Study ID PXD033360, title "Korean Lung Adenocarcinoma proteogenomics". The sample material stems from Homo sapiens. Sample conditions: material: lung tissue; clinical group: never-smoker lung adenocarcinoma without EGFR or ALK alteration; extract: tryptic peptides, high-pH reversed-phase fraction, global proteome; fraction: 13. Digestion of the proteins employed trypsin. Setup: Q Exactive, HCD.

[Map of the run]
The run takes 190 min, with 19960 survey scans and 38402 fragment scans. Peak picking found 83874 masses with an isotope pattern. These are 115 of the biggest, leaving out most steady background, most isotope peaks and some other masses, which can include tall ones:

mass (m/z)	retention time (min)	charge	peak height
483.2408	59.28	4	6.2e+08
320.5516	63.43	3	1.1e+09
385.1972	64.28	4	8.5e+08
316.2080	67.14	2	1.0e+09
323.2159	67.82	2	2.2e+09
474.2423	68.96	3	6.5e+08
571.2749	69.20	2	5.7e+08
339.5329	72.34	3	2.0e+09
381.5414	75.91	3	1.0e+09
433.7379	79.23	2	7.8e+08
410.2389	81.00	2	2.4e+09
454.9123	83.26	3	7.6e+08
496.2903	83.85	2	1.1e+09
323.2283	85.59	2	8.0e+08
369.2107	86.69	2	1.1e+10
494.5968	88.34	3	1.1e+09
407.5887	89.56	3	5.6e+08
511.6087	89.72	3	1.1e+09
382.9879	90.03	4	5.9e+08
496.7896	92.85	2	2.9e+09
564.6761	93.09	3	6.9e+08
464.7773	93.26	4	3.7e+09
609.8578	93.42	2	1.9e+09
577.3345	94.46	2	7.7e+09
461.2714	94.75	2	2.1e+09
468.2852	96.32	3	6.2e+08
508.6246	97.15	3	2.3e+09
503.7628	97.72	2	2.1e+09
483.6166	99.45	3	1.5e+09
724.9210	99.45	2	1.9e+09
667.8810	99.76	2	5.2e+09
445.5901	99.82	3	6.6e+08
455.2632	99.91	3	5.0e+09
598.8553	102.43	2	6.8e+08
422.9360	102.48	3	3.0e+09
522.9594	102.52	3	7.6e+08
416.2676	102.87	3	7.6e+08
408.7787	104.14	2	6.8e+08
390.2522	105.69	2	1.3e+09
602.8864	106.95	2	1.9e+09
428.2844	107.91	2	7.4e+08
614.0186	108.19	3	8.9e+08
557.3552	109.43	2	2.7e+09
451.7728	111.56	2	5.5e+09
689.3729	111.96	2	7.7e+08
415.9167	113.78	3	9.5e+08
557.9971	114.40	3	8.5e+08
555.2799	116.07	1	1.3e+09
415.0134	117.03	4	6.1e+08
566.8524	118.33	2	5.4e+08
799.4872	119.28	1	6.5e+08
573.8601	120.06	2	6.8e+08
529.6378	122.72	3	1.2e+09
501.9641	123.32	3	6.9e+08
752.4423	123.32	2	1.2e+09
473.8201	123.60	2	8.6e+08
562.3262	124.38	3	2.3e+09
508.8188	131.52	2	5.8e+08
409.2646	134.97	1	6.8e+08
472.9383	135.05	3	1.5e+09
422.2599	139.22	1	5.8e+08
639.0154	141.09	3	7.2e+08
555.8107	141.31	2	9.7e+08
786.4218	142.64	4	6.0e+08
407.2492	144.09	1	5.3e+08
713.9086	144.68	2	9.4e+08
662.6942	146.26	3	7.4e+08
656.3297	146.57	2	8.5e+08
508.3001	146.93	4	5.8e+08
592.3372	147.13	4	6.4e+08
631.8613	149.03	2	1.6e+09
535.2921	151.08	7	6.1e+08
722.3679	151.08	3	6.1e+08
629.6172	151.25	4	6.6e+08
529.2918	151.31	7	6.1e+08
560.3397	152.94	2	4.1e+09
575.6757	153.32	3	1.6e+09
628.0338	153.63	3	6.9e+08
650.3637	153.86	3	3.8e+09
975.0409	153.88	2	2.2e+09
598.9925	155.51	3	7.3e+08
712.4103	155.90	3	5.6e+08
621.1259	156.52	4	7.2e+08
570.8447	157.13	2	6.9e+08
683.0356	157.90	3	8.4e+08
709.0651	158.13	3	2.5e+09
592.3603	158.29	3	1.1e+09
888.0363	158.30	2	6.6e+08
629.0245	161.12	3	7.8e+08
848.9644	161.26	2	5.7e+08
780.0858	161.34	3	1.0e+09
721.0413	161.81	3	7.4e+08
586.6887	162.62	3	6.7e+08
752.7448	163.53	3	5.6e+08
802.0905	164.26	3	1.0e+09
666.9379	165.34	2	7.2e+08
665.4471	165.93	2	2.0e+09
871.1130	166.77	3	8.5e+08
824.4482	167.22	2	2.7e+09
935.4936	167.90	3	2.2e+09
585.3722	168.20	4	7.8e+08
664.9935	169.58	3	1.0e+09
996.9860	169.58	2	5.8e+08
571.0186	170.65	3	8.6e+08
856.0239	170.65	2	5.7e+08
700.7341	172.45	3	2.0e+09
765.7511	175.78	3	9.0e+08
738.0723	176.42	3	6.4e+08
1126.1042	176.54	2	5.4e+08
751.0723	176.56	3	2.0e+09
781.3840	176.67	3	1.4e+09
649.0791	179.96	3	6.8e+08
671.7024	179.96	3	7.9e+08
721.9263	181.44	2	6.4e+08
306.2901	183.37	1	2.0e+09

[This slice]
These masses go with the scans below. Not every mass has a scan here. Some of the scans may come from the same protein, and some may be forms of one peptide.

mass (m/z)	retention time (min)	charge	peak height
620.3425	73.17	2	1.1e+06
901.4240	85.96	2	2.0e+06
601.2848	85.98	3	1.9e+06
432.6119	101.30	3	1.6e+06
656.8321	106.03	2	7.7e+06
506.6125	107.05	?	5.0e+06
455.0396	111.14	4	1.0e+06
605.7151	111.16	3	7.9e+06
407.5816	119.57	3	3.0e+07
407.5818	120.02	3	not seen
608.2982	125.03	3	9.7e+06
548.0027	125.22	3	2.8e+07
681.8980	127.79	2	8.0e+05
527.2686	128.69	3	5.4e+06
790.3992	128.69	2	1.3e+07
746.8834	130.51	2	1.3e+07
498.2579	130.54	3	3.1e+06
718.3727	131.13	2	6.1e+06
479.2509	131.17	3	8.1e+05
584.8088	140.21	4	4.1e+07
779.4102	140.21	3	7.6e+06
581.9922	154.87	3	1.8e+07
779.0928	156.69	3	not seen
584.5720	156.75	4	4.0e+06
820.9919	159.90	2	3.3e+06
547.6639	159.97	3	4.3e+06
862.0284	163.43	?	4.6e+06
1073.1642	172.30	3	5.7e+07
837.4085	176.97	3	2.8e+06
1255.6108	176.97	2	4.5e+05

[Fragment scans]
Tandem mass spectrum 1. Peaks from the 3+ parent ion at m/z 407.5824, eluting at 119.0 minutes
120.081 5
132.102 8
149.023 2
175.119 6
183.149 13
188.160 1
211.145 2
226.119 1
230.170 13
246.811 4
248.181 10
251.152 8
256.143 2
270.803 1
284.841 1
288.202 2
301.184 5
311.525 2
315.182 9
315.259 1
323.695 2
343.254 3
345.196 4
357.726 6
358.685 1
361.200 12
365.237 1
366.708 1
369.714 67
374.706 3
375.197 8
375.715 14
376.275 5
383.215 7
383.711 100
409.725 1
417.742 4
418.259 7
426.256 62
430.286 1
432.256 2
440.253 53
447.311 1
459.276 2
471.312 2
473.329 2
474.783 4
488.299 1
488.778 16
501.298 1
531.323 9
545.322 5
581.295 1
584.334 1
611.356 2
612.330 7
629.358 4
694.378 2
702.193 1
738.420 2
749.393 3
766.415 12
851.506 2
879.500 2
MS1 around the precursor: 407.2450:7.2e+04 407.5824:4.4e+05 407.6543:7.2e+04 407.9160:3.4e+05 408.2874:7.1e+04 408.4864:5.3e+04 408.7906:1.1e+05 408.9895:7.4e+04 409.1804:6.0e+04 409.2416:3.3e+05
Sequence: (tmt)-DRQHLPLI
Assignment confidence: 0.99
From: Fibrinogen alpha chain (FGA, P02671)
Fragment matches: 132.102 y1 +I, 345.196 b1 +(tmt)-D, 501.298 b2 +R, 251.152 b2(2+), 629.358 b3 +Q, 315.182 b3(2+), 766.415 b4 +H, 383.711 b4(2+), 879.500 b5 +L, 440.253 b5(2+), 488.778 b6(2+) +P, 545.322 b7(2+) +L, 612.330 b3-NH3, 749.393 b4-NH3, 374.706 b4-H2O(2+), 375.197 b4-NH3(2+), 738.420 a4, 851.506 a5, 183.149 LP-CO internal, 211.145 LP internal, 230.170 intact tag

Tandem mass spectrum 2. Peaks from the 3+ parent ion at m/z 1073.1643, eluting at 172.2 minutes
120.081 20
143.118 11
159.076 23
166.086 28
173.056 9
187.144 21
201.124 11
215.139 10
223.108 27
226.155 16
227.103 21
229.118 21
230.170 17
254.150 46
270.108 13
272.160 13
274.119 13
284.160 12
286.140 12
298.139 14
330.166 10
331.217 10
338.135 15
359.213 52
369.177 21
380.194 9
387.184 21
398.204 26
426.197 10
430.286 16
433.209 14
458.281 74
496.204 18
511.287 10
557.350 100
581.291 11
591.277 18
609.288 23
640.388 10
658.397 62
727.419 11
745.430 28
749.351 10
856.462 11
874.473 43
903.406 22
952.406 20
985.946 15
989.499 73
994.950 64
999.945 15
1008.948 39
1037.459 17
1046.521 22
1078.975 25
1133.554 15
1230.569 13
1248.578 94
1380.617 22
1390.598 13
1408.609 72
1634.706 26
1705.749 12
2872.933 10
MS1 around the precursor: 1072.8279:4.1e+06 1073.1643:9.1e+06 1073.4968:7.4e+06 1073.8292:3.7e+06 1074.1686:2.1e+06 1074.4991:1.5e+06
Sequence: (tmt)-EVVTSEDGSDC(cam)PEAM(ox)DLGTLSGIGTLDGF
Assignment confidence: 0.90
From: Fibrinogen alpha chain (FGA, P02671)
Fragment matches: 166.086 y1 +F, 223.108 y2 +G, 338.135 y3 +D, 609.288 y6 +GTL, 359.213 b1 +(tmt)-E, 458.281 b2 +V, 557.350 b3 +V, 658.397 b4 +T, 745.430 b5 +S, 874.473 b6 +E, 989.499 b7 +D, 1046.521 b8 +G, 1133.554 b9 +S, 1248.578 b10 +D, 1408.609 b11 +C(cam), 1634.706 b13 +PE, 1705.749 b14 +A, 433.209 y4-H2O, 591.277 y6-H2O, 640.388 b4-H2O, 727.419 b5-H2O, 856.462 b6-H2O, 1230.569 b10-H2O, 1390.598 b11-H2O, 331.217 a1, 430.286 a2, 1380.617 a11, 159.076 GT internal, 173.056 DG internal, 187.144 TL-CO internal, 201.124 VT internal, 215.139 TL internal, 227.103 PE internal, 229.118 DL internal, 254.150 LGT-H2O internal, 272.160 LGT internal, 286.140 DLG internal, 298.139 PEA internal, 330.166 TLD internal, 120.081 imm. F, 230.170 intact tag

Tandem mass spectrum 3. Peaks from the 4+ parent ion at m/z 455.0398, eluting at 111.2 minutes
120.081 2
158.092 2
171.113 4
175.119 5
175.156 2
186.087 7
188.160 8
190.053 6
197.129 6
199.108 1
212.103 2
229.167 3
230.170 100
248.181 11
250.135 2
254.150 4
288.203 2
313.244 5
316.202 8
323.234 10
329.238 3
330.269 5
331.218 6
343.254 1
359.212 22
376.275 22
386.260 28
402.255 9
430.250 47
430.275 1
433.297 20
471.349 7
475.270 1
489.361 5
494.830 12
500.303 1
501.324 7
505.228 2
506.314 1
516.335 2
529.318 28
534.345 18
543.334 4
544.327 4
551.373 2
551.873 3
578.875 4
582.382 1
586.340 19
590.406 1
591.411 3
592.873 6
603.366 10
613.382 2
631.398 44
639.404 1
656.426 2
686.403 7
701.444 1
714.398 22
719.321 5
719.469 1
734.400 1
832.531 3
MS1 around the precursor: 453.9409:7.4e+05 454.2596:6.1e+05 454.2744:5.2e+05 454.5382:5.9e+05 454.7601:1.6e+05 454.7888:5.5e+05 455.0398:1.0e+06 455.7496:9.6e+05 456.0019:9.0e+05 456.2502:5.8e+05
Sequence: (tmt)-EAVGQLK(tmt)PTGK(tmt) as its M+2 isotope
Assignment confidence: 0.99
From: Nestin (NES, P48681)
Fragment matches: 376.275 y1 +K(tmt), 433.297 y2 +G, 534.345 y3 +T, 631.398 y4 +P, 316.202 y4(2+), 494.830 y5(2+) +K(tmt), 551.373 y6(2+) +L, 359.212 b1 +(tmt)-E, 430.250 b2 +A, 529.318 b3 +V, 586.340 b4 +G, 714.398 b5 +Q, 592.873 b7(2+) +LK(tmt), 516.335 y3-H2O, 613.382 y4-H2O, 331.218 a1, 402.255 a2, 501.324 a3, 686.403 a5, 158.092 GQ-CO internal, 171.113 AV internal, 186.087 GQ internal, 199.108 PT internal, 471.349 LK(tmt) internal, 656.426 GQLK(tmt) internal, 230.170 intact tag, 551.873 y6(2+)+i

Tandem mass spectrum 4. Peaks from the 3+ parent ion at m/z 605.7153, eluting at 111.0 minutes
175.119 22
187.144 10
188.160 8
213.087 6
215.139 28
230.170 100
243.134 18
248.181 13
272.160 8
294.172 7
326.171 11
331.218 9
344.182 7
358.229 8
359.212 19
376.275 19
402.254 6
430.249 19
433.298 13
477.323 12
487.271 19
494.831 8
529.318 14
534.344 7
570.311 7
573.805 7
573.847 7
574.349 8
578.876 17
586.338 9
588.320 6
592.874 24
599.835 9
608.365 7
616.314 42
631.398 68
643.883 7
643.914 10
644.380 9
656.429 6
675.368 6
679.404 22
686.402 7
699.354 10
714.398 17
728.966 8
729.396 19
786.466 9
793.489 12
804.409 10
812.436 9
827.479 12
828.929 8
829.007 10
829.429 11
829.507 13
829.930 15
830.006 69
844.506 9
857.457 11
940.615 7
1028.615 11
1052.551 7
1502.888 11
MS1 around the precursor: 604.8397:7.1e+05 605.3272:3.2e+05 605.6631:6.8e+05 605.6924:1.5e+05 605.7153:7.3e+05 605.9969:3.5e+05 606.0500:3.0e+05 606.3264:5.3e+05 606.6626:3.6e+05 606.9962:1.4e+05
Sequence: (tmt)-EAVGQLK(tmt)PTGK(tmt)
Assignment confidence: 0.99
From: Nestin (NES, P48681)
Fragment matches: 376.275 y1 +K(tmt), 433.298 y2 +G, 534.344 y3 +T, 631.398 y4 +P, 494.831 y5(2+) +K(tmt), 643.914 y8(2+) +GQL, 728.966 y10(2+) +AV, 359.212 b1 +(tmt)-E, 430.249 b2 +A, 529.318 b3 +V, 586.338 b4 +G, 714.398 b5 +Q, 827.479 b6 +L, 592.874 b7(2+) +K(tmt), 331.218 a1, 402.254 a2, 686.402 a5, 656.429 GQLK(tmt) internal, 230.170 intact tag

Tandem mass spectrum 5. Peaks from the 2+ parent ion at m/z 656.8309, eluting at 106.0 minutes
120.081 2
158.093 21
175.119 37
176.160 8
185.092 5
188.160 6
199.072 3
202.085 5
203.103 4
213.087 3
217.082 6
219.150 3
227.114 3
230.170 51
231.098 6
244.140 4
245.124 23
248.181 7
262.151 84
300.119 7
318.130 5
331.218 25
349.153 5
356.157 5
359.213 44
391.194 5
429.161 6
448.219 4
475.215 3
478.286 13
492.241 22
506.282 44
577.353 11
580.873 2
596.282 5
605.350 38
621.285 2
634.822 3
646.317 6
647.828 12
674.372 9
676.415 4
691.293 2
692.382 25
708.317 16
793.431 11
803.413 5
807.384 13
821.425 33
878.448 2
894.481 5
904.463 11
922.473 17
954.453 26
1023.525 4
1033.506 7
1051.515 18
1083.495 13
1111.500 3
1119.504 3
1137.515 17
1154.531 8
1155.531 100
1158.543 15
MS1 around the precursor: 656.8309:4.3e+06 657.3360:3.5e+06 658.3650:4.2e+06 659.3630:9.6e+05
Sequence: (tmt)-EFVSETESR
Assignment confidence: 0.99
From: Fibrinogen alpha chain (FGA, P02671)
Fragment matches: 175.119 y1 +R, 262.151 y2 +S, 391.194 y3 +E, 492.241 y4 +T, 621.285 y5 +E, 708.317 y6 +S, 807.384 y7 +V, 954.453 y8 +F, 359.213 b1 +(tmt)-E, 506.282 b2 +F, 605.350 b3 +V, 692.382 b4 +S, 821.425 b5 +E, 922.473 b6 +T, 1051.515 b7 +E, 158.093 y1-NH3, 244.140 y2-H2O, 245.124 y2-NH3, 475.215 y4-NH3, 691.293 y6-NH3, 674.372 b4-H2O, 803.413 b5-H2O, 904.463 b6-H2O, 1033.506 b7-H2O, 331.218 a1, 478.286 a2, 577.353 a3, 793.431 a5, 894.481 a6, 1023.525 a7, 647.828 p-H2O(2+), 199.072 SE-H2O internal, 203.103 ET-CO internal, 213.087 ET-H2O internal, 217.082 SE internal, 231.098 ET internal, 300.119 SET-H2O internal, 318.130 SET internal, 120.081 imm. F, 230.170 intact tag

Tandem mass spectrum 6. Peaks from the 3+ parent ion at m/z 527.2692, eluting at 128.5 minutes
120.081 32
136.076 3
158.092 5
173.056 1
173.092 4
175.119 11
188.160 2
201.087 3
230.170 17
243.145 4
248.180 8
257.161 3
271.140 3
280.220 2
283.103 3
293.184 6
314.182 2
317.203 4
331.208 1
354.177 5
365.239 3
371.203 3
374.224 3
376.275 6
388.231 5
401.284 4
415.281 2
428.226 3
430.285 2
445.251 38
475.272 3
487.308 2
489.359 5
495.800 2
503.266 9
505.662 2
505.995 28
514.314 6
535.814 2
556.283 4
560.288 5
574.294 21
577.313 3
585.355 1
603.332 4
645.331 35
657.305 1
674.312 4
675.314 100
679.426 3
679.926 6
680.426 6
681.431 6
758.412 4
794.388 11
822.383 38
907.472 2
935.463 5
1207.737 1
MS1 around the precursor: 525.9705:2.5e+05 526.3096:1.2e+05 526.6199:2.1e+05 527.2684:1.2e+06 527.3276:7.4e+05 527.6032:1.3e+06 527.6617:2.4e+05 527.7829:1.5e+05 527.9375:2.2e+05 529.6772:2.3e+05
Sequence: (tmt)-SGEGDFLAEGGGVR
Assignment confidence: 0.99
From: Fibrinogen alpha chain (FGA, P02671)
Fragment matches: 175.119 y1 +R, 331.208 y3 +GV, 388.231 y4 +G, 445.251 y5 +G, 574.294 y6 +E, 645.331 y7 +A, 758.412 y8 +L, 317.203 b1 +(tmt)-S, 374.224 b2 +G, 503.266 b3 +E, 560.288 b4 +G, 675.314 b5 +D, 822.383 b6 +F, 935.463 b7 +L, 158.092 y1-NH3, 257.161 y2-NH3, 314.182 y3-NH3, 371.203 y4-NH3, 428.226 y5-NH3, 556.283 y6-H2O, 657.305 b5-H2O, 475.272 a3, 794.388 a6, 907.472 a7, 173.056 GD internal, 173.092 AE-CO internal, 201.087 AE internal, 271.140 GGGV internal, 120.081 imm. F, 230.170 intact tag

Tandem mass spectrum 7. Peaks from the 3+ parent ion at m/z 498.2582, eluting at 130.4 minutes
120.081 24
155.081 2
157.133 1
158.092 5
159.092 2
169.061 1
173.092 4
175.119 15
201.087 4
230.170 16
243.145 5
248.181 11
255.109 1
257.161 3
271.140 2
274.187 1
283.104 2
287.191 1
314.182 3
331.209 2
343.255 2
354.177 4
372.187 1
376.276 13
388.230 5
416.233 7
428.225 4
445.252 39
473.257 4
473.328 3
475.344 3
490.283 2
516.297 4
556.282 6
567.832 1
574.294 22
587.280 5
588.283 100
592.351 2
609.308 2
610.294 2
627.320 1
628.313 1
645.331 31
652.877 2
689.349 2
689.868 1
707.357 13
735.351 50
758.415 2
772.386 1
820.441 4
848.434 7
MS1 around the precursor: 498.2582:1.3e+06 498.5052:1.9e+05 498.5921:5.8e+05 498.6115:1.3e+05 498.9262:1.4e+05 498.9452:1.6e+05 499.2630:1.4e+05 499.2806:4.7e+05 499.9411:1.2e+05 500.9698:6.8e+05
Against scan 6, the neutral mass is about 87.03 Da lighter. Shared peaks include that scan's y1, y3, y4, y5, y6, y7 and y8. Moved by the same mass: scan 6's b2 to 287.191 (b1 here), b3 to 416.233 (b2 here), b4 to 473.257 (b3 here), b5 to 588.283 (b4 here), b6 to 735.351 (b5 here).
Sequence: (tmt)-GEGDFLAEGGGVR
Assignment confidence: 0.99
From: Fibrinogen alpha chain (FGA, P02671)
Fragment matches: 175.119 y1 +R, 274.187 y2 +V, 331.209 y3 +G, 388.230 y4 +G, 445.252 y5 +G, 574.294 y6 +E, 645.331 y7 +A, 758.415 y8 +L, 287.191 b1 +(tmt)-G, 416.233 b2 +E, 473.257 b3 +G, 588.283 b4 +D, 735.351 b5 +F, 848.434 b6 +L, 158.092 y1-NH3, 257.161 y2-NH3, 314.182 y3-NH3, 428.225 y5-NH3, 556.282 y6-H2O, 627.320 y7-H2O, 707.357 a5, 820.441 a6, 173.092 AE-CO internal, 201.087 AE internal, 271.140 GGGV internal, 120.081 imm. F, 230.170 intact tag

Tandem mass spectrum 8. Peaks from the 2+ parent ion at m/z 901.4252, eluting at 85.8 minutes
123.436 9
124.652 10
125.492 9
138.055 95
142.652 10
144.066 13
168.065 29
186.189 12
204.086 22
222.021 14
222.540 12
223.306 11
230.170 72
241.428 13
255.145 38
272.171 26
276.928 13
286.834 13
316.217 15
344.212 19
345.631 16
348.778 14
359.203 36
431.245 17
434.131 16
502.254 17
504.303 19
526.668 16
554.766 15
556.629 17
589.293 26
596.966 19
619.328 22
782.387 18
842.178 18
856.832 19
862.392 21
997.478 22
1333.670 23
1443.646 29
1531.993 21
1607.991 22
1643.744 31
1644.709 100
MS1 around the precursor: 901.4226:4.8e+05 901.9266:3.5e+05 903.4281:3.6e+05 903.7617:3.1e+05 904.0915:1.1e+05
Sequence: (tmt)-GGSTSYGTGSETESPR
Assignment confidence: 0.99
From: Fibrinogen alpha chain (FGA, P02671)
Fragment matches: 272.171 y2 +PR, 359.203 y3 +S, 589.293 y5 +TE, 862.392 y8 +GSE, 344.212 b2 +(tmt)-GG, 431.245 b3 +S, 619.328 b5 +TS, 782.387 b6 +Y, 997.478 b9 +GTG, 1443.646 b13, 255.145 y2-NH3, 316.217 a2, 230.170 intact tag

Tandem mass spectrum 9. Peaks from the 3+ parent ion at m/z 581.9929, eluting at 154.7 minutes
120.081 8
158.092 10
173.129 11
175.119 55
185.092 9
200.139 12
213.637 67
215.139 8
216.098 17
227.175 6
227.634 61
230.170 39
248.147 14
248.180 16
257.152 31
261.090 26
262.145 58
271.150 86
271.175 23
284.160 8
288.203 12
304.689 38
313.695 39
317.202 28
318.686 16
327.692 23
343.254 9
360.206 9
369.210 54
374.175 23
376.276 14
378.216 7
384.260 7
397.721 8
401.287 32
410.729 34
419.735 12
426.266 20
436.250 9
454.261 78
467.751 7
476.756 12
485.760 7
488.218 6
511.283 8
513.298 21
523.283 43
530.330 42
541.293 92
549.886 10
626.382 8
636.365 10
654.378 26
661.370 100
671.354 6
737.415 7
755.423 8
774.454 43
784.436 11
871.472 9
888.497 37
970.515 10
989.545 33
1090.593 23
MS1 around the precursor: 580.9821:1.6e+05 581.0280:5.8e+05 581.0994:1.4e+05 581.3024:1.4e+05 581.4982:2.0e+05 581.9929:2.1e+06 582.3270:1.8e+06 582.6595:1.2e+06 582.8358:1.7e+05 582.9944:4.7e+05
Sequence: (tmt)-SHSLTTNIMEILR
Assignment confidence: 0.99
From: Fibrinogen alpha chain (FGA, P02671)
Fragment matches: 175.119 y1 +R, 288.203 y2 +L, 401.287 y3 +I, 530.330 y4 +E, 661.370 y5 +M, 774.454 y6 +I, 888.497 y7 +N, 989.545 y8 +T, 1090.593 y9 +T, 317.202 b1 +(tmt)-S, 454.261 b2 +H, 227.634 b2(2+), 541.293 b3 +S, 271.150 b3(2+), 654.378 b4 +L, 327.692 b4(2+), 755.423 b5 +T, 378.216 b5(2+), 970.515 b7 +TN, 485.760 b7(2+), 158.092 y1-NH3, 271.175 y2-NH3, 384.260 y3-NH3, 257.152 y4-NH3(2+), 871.472 y7-NH3, 436.250 b2-H2O, 523.283 b3-H2O, 262.145 b3-H2O(2+), 636.365 b4-H2O, 318.686 b4-H2O(2+), 737.415 b5-H2O, 369.210 b5-H2O(2+), 419.735 b6-H2O(2+), 476.756 b7-H2O(2+), 426.266 a2, 513.298 a3, 626.382 a4, 215.139 LT internal, 216.098 TN internal, 227.175 IL internal, 261.090 ME internal, 374.175 IME internal, 488.218 NIME internal, 230.170 intact tag

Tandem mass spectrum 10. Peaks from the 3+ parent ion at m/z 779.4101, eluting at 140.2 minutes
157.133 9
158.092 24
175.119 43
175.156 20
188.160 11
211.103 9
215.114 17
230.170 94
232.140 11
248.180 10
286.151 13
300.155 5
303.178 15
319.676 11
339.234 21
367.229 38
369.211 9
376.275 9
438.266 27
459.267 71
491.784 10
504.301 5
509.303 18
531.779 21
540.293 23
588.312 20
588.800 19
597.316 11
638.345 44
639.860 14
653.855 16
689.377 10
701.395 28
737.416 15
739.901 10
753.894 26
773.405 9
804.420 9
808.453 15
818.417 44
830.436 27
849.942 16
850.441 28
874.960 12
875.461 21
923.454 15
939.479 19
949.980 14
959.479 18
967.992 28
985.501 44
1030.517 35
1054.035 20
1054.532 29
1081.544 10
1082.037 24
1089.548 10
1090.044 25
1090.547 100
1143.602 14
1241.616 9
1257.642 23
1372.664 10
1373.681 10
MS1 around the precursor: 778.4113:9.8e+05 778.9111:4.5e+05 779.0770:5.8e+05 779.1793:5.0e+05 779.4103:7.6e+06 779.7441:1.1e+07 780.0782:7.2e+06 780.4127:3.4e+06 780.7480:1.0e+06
Sequence: (tmt)-HAAEVARDNLAEELEGVAGR
Assignment confidence: 0.99
From: Nestin (NES, P48681)
Fragment matches: 175.119 y1 +R, 232.140 y2 +G, 303.178 y3 +A, 459.267 y5 +GV, 588.312 y6 +E, 701.395 y7 +L, 830.436 y8 +E, 959.479 y9 +E, 1030.517 y10 +A, 1143.602 y11 +L, 1257.642 y12 +N, 1372.664 y13 +D, 849.942 y16(2+) +VAR, 949.980 y18(2+) +AE, 985.501 y19(2+) +A, 367.229 b1 +(tmt)-H, 438.266 b2 +A, 509.303 b3 +A, 638.345 b4 +E, 319.676 b4(2+), 737.416 b5 +V, 369.211 b5(2+), 808.453 b6 +A, 540.293 b8(2+) +RD, 597.316 b9(2+) +N, 653.855 b10(2+) +L, 689.377 b11(2+) +A, 753.894 b12(2+) +E, 818.417 b13(2+) +E, 874.960 b14(2+) +L, 939.479 b15(2+) +E, 967.992 b16(2+) +G, 158.092 y1-NH3, 215.114 y2-NH3, 286.151 y3-NH3, 531.779 b8-NH3(2+), 588.800 b9-NH3(2+), 339.234 a1, 773.405 p-H2O(3+), 300.155 AEV internal, 230.170 intact tag, 850.441 y16(2+)+i, 875.461 b14(2+)+i

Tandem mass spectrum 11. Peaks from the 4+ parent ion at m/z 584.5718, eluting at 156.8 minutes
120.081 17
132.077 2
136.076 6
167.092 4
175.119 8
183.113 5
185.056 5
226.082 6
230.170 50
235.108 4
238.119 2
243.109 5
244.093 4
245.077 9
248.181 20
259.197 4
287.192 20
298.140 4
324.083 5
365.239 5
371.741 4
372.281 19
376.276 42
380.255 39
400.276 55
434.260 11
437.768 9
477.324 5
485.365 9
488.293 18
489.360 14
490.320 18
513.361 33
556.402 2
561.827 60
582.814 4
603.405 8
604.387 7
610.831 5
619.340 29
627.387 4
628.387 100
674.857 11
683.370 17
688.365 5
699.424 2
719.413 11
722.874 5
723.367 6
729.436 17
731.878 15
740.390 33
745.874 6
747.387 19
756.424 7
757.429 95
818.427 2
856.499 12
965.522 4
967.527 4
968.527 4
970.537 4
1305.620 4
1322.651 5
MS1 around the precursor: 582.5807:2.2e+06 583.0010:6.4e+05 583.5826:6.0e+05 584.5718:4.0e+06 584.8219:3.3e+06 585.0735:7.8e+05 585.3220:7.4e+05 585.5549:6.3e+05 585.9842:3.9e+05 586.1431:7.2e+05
Sequence: (tmt)-GLIDEVNQDFTN(deam)RINK(tmt)
Assignment confidence: 0.98
From: Fibrinogen alpha chain (FGA, P02671)
Fragment matches: 376.276 y1 +K(tmt), 490.320 y2 +N, 603.405 y3 +I, 380.255 y4(2+) +R, 437.768 y5(2+) +N(deam), 488.293 y6(2+) +T, 561.827 y7(2+) +F, 619.340 y8(2+) +D, 683.370 y9(2+) +Q, 740.390 y10(2+) +N, 287.192 b1 +(tmt)-G, 400.276 b2 +L, 513.361 b3 +I, 628.387 b4 +D, 757.429 b5 +E, 856.499 b6 +V, 970.537 b7 +N, 371.741 y4-NH3(2+), 610.831 y8-NH3(2+), 674.857 y9-NH3(2+), 731.878 y10-NH3(2+), 259.197 a1, 372.281 a2, 485.365 a3, 729.436 a5, 243.109 NQ internal, 244.093 QD internal, 245.077 DE internal, 120.081 imm. F, 230.170 intact tag

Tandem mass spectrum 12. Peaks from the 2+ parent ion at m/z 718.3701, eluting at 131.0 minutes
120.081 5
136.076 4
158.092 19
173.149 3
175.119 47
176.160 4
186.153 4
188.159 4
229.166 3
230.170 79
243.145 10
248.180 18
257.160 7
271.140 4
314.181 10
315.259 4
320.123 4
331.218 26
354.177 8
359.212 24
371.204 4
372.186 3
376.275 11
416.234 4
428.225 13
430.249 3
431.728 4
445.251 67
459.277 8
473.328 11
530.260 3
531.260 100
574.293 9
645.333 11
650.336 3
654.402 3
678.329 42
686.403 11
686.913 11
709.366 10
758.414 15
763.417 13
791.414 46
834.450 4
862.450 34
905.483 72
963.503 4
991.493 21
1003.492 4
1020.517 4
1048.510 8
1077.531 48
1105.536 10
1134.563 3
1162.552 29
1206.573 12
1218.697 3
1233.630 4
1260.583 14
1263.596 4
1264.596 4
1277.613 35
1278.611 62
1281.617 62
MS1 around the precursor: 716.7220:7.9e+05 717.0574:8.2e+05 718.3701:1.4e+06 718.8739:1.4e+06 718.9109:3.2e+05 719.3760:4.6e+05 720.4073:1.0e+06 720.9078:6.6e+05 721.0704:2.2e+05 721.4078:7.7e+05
Compared with scan 7, this peptide measures about 57.03 Da lighter. Recurring here: scan 7's y1, y5, y6, y7 and y8. Moved by the same mass: scan 7's b2 to 359.212 (b1 here), b3 to 416.234 (b2 here), b4 to 531.260 (b3 here), b5 to 678.329 (b4 here), b6 to 791.414 (b5 here).
Sequence: (tmt)-EGDFLAEGGGVR
Assignment confidence: 0.99
From: Fibrinogen alpha chain (FGA, P02671)
Fragment matches: 175.119 y1 +R, 445.251 y5, 574.293 y6 +E, 645.333 y7 +A, 758.414 y8 +L, 905.483 y9 +F, 1020.517 y10 +D, 1077.531 y11 +G, 359.212 b1 +(tmt)-E, 416.234 b2 +G, 531.260 b3 +D, 678.329 b4 +F, 791.414 b5 +L, 862.450 b6 +A, 991.493 b7 +E, 1048.510 b8 +G, 1105.536 b9 +G, 1162.552 b10 +G, 158.092 y1-NH3, 257.160 y2-NH3, 314.181 y3-NH3, 371.204 y4-NH3, 428.225 y5-NH3, 1003.492 y10-NH3, 530.260 y11-H2O(2+), 331.218 a1, 650.336 a4, 763.417 a5, 834.450 a6, 963.503 a7, 1134.563 a10, 709.366 p-H2O(2+), 271.140 GGGV internal, 320.123 GDF internal, 120.081 imm. F, 230.170 intact tag

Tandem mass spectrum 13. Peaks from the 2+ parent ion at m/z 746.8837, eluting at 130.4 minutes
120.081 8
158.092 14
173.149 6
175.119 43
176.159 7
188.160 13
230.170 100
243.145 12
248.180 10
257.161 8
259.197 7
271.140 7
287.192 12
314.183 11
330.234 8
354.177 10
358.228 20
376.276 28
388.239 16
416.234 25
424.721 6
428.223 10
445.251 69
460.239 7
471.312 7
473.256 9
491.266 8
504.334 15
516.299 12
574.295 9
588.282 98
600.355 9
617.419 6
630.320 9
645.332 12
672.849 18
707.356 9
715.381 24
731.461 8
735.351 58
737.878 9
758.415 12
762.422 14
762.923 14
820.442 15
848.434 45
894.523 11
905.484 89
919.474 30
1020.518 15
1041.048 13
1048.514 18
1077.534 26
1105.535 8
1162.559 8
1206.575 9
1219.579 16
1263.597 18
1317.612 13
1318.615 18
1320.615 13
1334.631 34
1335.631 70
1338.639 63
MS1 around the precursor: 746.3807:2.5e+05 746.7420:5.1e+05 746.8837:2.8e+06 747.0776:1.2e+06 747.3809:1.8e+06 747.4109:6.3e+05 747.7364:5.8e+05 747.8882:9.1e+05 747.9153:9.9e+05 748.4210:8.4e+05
Same neutral mass as scan 7, in a different charge state and at about the same time. Shared peaks include scan 7's b4, b5, b6, y1, y5, y6, y7 and y8.
Sequence: (tmt)-GEGDFLAEGGGVR
Assignment confidence: 0.99
From: Fibrinogen alpha chain (FGA, P02671)
Fragment matches: 175.119 y1 +R, 445.251 y5, 574.295 y6 +E, 645.332 y7 +A, 758.415 y8 +L, 905.484 y9 +F, 1020.518 y10 +D, 1077.534 y11 +G, 1206.575 y12 +E, 287.192 b1 +(tmt)-G, 416.234 b2 +E, 473.256 b3 +G, 588.282 b4 +D, 735.351 b5 +F, 848.434 b6 +L, 919.474 b7 +A, 1048.514 b8 +E, 1105.535 b9 +G, 1162.559 b10 +G, 1219.579 b11 +G, 158.092 y1-NH3, 257.161 y2-NH3, 314.183 y3-NH3, 428.223 y5-NH3, 259.197 a1, 388.239 a2, 707.356 a5, 820.442 a6, 737.878 p-H2O(2+), 271.140 GGGV internal, 120.081 imm. F, 230.170 intact tag

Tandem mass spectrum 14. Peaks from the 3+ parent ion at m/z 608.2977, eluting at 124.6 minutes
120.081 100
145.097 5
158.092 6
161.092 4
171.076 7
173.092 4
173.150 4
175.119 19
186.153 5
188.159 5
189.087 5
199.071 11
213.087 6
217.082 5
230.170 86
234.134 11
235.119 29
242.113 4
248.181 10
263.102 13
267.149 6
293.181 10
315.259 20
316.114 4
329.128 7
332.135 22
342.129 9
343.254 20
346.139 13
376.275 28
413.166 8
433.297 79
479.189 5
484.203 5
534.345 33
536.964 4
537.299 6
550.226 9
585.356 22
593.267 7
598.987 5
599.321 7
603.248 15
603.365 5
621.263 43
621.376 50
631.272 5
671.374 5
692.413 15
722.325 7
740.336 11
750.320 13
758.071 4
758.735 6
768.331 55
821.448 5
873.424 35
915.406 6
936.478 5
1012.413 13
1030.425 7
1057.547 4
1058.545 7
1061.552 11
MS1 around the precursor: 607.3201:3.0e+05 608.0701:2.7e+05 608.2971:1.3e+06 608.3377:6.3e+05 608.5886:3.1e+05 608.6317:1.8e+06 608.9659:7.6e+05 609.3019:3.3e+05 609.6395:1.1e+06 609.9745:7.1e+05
Sequence: HPDEAAFFDTASTGK(tmt)
Assignment confidence: 0.99
From: Fibrinogen alpha chain (FGA, P02671)
Fragment matches: 376.275 y1 +K(tmt), 433.297 y2 +G, 534.345 y3 +T, 621.376 y4 +S, 692.413 y5 +A, 235.119 b2 +HP, 479.189 b4 +DE, 550.226 b5 +A, 621.263 b6 +A, 768.331 b7 +F, 915.406 b8 +F, 1030.425 b9 +D, 603.365 y4-H2O, 332.135 b3-H2O, 603.248 b6-H2O, 750.320 b7-H2O, 1012.413 b9-H2O, 593.267 a6, 740.336 a7, 145.097 TA-CO internal, 161.092 ST-CO internal, 171.076 ST-H2O internal, 173.092 TA internal, 189.087 ST internal, 199.071 DT-H2O internal, 213.087 PD internal, 217.082 DT internal, 263.102 FD internal, 316.114 DEA internal, 342.129 PDE internal, 413.166 PDEA internal, 484.203 PDEAA internal, 631.272 PDEAAF internal, 120.081 imm. F, 230.170 intact tag

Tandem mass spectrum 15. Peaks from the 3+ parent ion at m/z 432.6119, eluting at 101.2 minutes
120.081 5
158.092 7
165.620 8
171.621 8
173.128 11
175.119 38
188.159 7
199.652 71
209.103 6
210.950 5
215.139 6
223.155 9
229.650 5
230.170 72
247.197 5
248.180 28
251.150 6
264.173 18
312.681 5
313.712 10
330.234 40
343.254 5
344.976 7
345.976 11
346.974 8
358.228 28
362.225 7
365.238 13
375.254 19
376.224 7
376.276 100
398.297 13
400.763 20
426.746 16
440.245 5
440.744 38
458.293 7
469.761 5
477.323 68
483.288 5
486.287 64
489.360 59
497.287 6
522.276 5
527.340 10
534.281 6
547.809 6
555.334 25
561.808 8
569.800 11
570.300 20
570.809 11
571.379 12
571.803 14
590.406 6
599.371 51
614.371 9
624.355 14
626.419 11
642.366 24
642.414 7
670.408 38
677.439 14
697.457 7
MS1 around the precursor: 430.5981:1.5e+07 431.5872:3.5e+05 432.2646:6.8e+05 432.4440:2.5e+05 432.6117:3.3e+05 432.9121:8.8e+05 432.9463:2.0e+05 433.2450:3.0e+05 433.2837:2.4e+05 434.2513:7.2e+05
Sequence: (tmt)-QQLAHLK(tmt)
Assignment confidence: 0.99
From: Nestin (NES, P48681)
Fragment matches: 376.276 y1 +K(tmt), 489.360 y2 +L, 626.419 y3 +H, 313.712 y3(2+), 697.457 y4 +A, 358.228 b1 +(tmt)-Q, 486.287 b2 +Q, 599.371 b3 +L, 670.408 b4 +A, 330.234 a1, 458.293 a2, 571.379 a3, 642.414 a4, 230.170 intact tag

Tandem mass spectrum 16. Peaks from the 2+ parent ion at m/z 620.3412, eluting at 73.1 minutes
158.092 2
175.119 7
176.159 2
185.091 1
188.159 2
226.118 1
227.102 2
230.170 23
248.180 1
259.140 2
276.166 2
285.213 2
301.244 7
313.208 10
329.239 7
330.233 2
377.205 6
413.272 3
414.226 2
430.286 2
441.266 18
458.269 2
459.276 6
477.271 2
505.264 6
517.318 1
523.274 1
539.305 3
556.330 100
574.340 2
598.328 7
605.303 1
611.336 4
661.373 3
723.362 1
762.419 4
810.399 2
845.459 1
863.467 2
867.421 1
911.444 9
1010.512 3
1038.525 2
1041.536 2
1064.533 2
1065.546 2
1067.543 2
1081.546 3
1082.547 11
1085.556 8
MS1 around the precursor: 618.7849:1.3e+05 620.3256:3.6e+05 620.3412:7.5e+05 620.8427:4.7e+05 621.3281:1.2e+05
Sequence: (tmt)-VTSGSTTTTR
Assignment confidence: 0.99
From: Fibrinogen alpha chain (FGA, P02671)
Fragment matches: 175.119 y1 +R, 276.166 y2 +T, 723.362 y7, 810.399 y8 +S, 911.444 y9 +T, 329.239 b1 +(tmt)-V, 430.286 b2 +T, 517.318 b3 +S, 574.340 b4 +G, 661.373 b5 +S, 762.419 b6 +T, 863.467 b7 +T, 158.092 y1-NH3, 259.140 y2-NH3, 556.330 b4-H2O, 845.459 b7-H2O, 301.244 a1, 611.336 p-H2O(2+), 230.170 intact tag

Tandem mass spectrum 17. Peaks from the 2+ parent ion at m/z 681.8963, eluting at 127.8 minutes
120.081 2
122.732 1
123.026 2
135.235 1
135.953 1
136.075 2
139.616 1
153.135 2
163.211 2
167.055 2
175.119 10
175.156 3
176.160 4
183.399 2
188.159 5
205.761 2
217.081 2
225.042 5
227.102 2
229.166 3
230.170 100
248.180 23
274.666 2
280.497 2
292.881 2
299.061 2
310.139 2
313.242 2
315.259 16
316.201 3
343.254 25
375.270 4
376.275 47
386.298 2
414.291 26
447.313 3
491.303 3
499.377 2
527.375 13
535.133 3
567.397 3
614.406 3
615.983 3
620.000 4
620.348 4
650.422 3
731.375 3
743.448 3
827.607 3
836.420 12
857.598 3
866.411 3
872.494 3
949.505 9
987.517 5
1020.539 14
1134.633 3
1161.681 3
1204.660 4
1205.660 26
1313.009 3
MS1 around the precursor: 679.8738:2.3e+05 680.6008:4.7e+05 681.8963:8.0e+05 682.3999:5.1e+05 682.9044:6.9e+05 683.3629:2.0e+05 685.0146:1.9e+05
Sequence: (tmt)-LALSEEDK(tmt)
Assignment confidence: 0.99
From: Fatty acyl-CoA reductase 1 (FAR1, Q8WVX9)
Fragment matches: 376.275 y1 +K(tmt), 491.303 y2 +D, 620.348 y3 +E, 836.420 y5 +SE, 949.505 y6 +L, 1020.539 y7 +A, 343.254 b1 +(tmt)-L, 414.291 b2 +A, 527.375 b3 +L, 614.406 b4 +S, 743.448 b5 +E, 872.494 b6 +E, 987.517 b7 +D, 731.375 y4-H2O, 315.259 a1, 386.298 a2, 499.377 a3, 217.081 SE internal, 230.170 intact tag

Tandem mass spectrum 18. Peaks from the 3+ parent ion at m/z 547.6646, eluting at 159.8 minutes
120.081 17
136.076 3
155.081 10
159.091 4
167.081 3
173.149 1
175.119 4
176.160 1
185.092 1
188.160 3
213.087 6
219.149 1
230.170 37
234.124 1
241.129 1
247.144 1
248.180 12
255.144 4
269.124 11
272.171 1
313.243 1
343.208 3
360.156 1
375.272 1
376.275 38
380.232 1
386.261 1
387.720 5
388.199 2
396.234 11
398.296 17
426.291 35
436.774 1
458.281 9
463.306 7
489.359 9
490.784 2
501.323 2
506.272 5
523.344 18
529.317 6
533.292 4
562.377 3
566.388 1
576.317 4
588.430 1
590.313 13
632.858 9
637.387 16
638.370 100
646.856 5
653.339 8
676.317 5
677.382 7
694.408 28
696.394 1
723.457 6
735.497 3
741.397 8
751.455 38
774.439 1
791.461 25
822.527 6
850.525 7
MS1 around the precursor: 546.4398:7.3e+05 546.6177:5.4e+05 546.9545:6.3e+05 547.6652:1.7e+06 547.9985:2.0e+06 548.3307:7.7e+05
Sequence: (tmt)-PVPDLVPGNFK(tmt)
Assignment confidence: 0.99
From: Fibrinogen alpha chain (FGA, P02671)
Fragment matches: 376.275 y1 +K(tmt), 637.387 y3 +NF, 694.408 y4 +G, 791.461 y5 +P, 396.234 y5(2+), 426.291 b2 +(tmt)-PV, 523.344 b3 +P, 638.370 b4 +D, 751.455 b5 +L, 850.525 b6 +V, 677.382 y4-NH3, 774.439 y5-NH3, 387.720 y5-NH3(2+), 398.296 a2, 723.457 a5, 822.527 a6, 155.081 PG internal, 185.092 PD-CO internal, 213.087 PD internal, 269.124 PGN internal, 120.081 imm. F, 230.170 intact tag

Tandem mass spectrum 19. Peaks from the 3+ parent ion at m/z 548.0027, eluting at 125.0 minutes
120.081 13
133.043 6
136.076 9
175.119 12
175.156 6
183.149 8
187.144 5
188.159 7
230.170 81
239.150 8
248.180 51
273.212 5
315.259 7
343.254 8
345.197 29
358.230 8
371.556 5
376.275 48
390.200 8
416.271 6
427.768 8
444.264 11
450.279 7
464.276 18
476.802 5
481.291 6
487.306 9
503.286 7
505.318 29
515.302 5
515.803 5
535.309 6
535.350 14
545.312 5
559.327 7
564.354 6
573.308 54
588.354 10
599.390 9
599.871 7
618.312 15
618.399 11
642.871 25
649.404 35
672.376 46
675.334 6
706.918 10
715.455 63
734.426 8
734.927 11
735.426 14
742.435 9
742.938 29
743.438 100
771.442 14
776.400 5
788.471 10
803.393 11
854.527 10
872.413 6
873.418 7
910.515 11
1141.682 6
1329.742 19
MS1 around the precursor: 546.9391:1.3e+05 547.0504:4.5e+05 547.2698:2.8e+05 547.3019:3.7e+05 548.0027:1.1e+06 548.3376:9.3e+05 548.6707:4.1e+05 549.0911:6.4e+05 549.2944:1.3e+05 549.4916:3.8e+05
Sequence: (tmt)-DVEVVRPLEK(tmt)
Assignment confidence: 0.99
From: Nestin (NES, P48681)
Fragment matches: 376.275 y1 +K(tmt), 505.318 y2 +E, 618.399 y3 +L, 715.455 y4 +P, 358.230 y4(2+), 535.350 y7(2+) +VVR, 599.871 y8(2+) +E, 649.404 y9(2+) +V, 345.197 b1 +(tmt)-D, 444.264 b2 +V, 573.308 b3 +E, 672.376 b4 +V, 771.442 b5 +V, 464.276 b6(2+) +R, 487.306 y2-H2O, 854.527 y5-NH3, 427.768 y5-NH3(2+), 910.515 b6-NH3, 416.271 a2, 545.312 a3, 230.170 intact tag

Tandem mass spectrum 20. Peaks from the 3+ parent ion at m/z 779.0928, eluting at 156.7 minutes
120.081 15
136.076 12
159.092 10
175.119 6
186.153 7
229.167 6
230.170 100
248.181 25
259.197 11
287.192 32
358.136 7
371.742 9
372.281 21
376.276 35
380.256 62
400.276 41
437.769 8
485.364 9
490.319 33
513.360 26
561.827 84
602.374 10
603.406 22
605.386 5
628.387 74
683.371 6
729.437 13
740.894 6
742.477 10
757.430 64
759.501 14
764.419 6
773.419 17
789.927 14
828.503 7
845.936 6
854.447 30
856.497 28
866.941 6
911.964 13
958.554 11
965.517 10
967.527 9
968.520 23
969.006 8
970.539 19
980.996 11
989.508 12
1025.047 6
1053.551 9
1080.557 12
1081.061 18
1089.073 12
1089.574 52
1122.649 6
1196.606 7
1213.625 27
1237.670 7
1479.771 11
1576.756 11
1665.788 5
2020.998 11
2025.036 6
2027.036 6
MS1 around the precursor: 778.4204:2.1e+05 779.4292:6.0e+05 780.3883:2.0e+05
Same neutral mass as scan 11, at another charge and at about the same time. Shared peaks include that scan's b7, y1, y2, y3, y4(2+), y5(2+), y7(2+) and y9(2+).
Sequence: (tmt)-GLIDEVNQDFTN(deam)RINK(tmt)
Assignment confidence: 0.99
From: Fibrinogen alpha chain (FGA, P02671)
Fragment matches: 376.276 y1 +K(tmt), 490.319 y2 +N, 603.406 y3 +I, 759.501 y4 +R, 380.256 y4(2+), 437.769 y5(2+) +N(deam), 1122.649 y7 +FT, 561.827 y7(2+), 1237.670 y8 +D, 683.371 y9(2+) +Q, 1479.771 y10 +N, 789.927 y11(2+) +V, 854.447 y12(2+) +E, 911.964 y13(2+) +D, 1025.047 y15(2+) +LI, 287.192 b1 +(tmt)-G, 400.276 b2 +L, 513.360 b3 +I, 628.387 b4 +D, 757.430 b5 +E, 856.497 b6 +V, 970.539 b7 +N, 1213.625 b9 +QD, 1576.756 b12 +FTN(deam), 866.941 b13(2+) +R, 742.477 y4-NH3, 371.742 y4-NH3(2+), 958.554 y6-NH3, 845.936 y12-NH3(2+), 1196.606 b9-NH3, 259.197 a1, 372.281 a2, 485.364 a3, 729.437 a5, 828.503 a6, 773.419 p-NH3(3+), 358.136 NQD internal, 120.081 imm. F, 230.170 intact tag

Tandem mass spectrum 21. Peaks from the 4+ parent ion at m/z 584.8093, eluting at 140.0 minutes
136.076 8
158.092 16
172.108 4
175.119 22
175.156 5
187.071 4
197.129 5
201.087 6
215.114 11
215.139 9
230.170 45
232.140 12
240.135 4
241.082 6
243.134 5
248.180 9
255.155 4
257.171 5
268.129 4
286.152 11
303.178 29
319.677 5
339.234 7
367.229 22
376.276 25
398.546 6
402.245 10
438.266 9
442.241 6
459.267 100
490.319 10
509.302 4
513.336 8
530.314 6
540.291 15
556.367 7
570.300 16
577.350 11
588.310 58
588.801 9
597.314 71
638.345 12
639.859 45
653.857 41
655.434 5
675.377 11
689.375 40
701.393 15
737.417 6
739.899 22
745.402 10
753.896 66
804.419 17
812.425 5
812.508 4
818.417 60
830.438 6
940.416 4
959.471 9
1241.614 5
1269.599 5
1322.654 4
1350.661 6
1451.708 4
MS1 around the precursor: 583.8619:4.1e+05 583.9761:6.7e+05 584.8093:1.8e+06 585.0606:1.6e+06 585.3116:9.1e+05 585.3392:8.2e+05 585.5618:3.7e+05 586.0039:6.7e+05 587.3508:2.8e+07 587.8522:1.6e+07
The same neutral mass as scan 10, in a different charge state and at about the same time. Shared peaks include that scan's y1, y2, y3, y5, y6, y7, y8 and y9.
Sequence: (tmt)-HAAEVARDNLAEELEGVAGR
Assignment confidence: 0.99
From: Nestin (NES, P48681)
Fragment matches: 175.119 y1 +R, 232.140 y2 +G, 303.178 y3 +A, 402.245 y4 +V, 459.267 y5 +G, 588.310 y6 +E, 701.393 y7 +L, 830.438 y8 +E, 959.471 y9 +E, 367.229 b1 +(tmt)-H, 438.266 b2 +A, 509.302 b3 +A, 255.155 b3(2+), 638.345 b4 +E, 319.677 b4(2+), 737.417 b5 +V, 540.291 b8(2+) +ARD, 597.314 b9(2+) +N, 398.546 b9(3+), 653.857 b10(2+) +L, 689.375 b11(2+) +A, 753.896 b12(2+) +E, 818.417 b13(2+) +E, 158.092 y1-NH3, 215.114 y2-NH3, 286.152 y3-NH3, 442.241 y5-NH3, 570.300 y6-H2O, 812.425 y8-H2O, 588.801 b9-NH3(2+), 339.234 a1, 187.071 EG internal, 201.087 AE internal, 215.139 EL-CO internal, 243.134 EL internal, 230.170 intact tag

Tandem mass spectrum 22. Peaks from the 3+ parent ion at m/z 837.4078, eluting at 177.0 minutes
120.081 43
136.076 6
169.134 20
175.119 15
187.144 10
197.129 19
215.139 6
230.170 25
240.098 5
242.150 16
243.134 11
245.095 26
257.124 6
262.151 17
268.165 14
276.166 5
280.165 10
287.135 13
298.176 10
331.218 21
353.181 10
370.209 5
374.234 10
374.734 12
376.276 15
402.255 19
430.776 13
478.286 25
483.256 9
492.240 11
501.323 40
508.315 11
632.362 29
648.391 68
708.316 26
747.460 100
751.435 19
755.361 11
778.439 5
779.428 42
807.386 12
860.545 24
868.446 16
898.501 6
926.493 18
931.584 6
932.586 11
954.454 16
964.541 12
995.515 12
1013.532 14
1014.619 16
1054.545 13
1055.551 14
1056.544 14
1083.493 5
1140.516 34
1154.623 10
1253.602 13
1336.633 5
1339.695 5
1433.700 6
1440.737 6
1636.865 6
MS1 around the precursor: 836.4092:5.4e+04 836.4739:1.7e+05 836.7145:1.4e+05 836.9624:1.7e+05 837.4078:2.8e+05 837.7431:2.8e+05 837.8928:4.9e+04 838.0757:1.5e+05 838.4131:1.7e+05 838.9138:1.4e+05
Against scan 5, this peptide measures about 1197.55 Da heavier. The peaks in common include scan 5's y1, y2, y4, y6, y7 and y8.
Sequence: (tmt)-TFPGFFSPM(ox)LGEFVSETESR
Assignment confidence: 0.99
From: Fibrinogen alpha chain (FGA, P02671)
Fragment matches: 175.119 y1 +R, 262.151 y2 +S, 492.240 y4 +TE, 708.316 y6 +SE, 807.386 y7 +V, 954.454 y8 +F, 1083.493 y9 +E, 1140.516 y10 +G, 1253.602 y11 +L, 331.218 b1 +(tmt)-T, 478.286 b2 +F, 632.362 b4 +PG, 779.428 b5 +F, 926.493 b6 +F, 1013.532 b7 +S, 1336.633 y12-CH4SO, 1433.700 y13-CH4SO, 995.515 b7-H2O, 751.435 a5, 898.501 a6, 120.081 imm. F, 230.170 intact tag

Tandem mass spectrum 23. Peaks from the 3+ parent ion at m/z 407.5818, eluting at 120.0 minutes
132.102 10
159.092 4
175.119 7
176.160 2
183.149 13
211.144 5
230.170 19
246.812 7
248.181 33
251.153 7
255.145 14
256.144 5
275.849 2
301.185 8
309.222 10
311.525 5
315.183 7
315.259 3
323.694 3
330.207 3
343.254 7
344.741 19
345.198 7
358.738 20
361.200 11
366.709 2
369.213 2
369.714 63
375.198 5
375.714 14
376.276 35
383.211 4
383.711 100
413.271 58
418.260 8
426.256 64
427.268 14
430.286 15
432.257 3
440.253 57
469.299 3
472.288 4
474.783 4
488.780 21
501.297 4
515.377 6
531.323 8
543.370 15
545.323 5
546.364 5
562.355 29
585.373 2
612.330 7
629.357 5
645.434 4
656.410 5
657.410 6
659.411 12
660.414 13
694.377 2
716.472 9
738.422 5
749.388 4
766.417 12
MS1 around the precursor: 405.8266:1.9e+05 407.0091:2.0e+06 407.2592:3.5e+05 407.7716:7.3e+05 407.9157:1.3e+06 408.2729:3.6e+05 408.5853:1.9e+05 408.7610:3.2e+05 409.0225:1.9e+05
The same precursor as scan 1. Recurring here: scan 1's b3, b3(2+), b4, b4(2+), b5(2+), b6(2+), b7(2+) and y1.
Sequence: (tmt)-DRQHLPLI
Assignment confidence: 0.99
From: Fibrinogen alpha chain (FGA, P02671)
Fragment matches: 132.102 y1 +I, 345.198 b1 +(tmt)-D, 501.297 b2 +R, 251.153 b2(2+), 629.357 b3 +Q, 315.183 b3(2+), 766.417 b4 +H, 383.711 b4(2+), 440.253 b5(2+) +L, 488.780 b6(2+) +P, 545.323 b7(2+) +L, 612.330 b3-NH3, 749.388 b4-NH3, 375.198 b4-NH3(2+), 738.422 a4, 230.170 intact tag

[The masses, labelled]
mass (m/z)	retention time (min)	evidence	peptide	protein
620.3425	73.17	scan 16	(tmt)-VTSGSTTTTR	FGA
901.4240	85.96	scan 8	(tmt)-GGSTSYGTGSETESPR	FGA
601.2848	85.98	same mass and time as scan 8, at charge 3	(tmt)-GGSTSYGTGSETESPR	FGA
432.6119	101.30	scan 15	(tmt)-QQLAHLK(tmt)	NES
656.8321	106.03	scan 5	(tmt)-EFVSETESR	FGA
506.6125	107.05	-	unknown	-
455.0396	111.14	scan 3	(tmt)-EAVGQLK(tmt)PTGK(tmt) as its M+2 isotope	NES
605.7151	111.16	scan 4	(tmt)-EAVGQLK(tmt)PTGK(tmt)	NES
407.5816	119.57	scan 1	(tmt)-DRQHLPLI	FGA
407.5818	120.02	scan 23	(tmt)-DRQHLPLI	FGA
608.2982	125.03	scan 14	HPDEAAFFDTASTGK(tmt)	FGA
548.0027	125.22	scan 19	(tmt)-DVEVVRPLEK(tmt)	NES
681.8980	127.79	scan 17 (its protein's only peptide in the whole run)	(tmt)-LALSEEDK(tmt)	FAR1 (rests on one peptide)
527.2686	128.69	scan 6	(tmt)-SGEGDFLAEGGGVR	FGA
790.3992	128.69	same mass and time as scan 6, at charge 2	(tmt)-SGEGDFLAEGGGVR	FGA
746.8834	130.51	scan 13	(tmt)-GEGDFLAEGGGVR	FGA
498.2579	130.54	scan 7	(tmt)-GEGDFLAEGGGVR	FGA
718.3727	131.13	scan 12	(tmt)-EGDFLAEGGGVR	FGA
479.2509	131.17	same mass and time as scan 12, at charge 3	(tmt)-EGDFLAEGGGVR	FGA
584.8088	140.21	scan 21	(tmt)-HAAEVARDNLAEELEGVAGR	NES
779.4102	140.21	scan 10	(tmt)-HAAEVARDNLAEELEGVAGR	NES
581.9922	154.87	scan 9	(tmt)-SHSLTTNIMEILR	FGA
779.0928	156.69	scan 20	(tmt)-GLIDEVNQDFTN(deam)RINK(tmt)	FGA
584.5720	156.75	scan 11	(tmt)-GLIDEVNQDFTN(deam)RINK(tmt)	FGA
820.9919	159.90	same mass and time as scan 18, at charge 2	(tmt)-PVPDLVPGNFK(tmt)	FGA
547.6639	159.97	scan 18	(tmt)-PVPDLVPGNFK(tmt)	FGA
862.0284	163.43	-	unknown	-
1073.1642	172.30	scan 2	(tmt)-EVVTSEDGSDC(cam)PEAM(ox)DLGTLSGIGTLDGF	FGA
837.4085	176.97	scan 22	(tmt)-TFPGFFSPM(ox)LGEFVSETESR	FGA
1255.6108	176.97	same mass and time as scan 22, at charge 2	(tmt)-TFPGFFSPM(ox)LGEFVSETESR	FGA

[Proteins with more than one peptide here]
- Scans 1, 2, 5, 6, 7, 8, 9, 11, 12, 13, 14, 16, 18, 20, 22 and 23: 13 peptides of Fibrinogen alpha chain (FGA, P02671). These scans cover residues 22-35, 72-87, 102-114, 217-224, 228-238, 272-287, 449-458, 481-509 and 513-547 of its 866 residues.
- Scans 3, 4, 10, 15, 19 and 21: 4 peptides of Nestin (NES, P48681). These scans cover residues 75-94, 286-292 and 599-619 of its 1621 residues.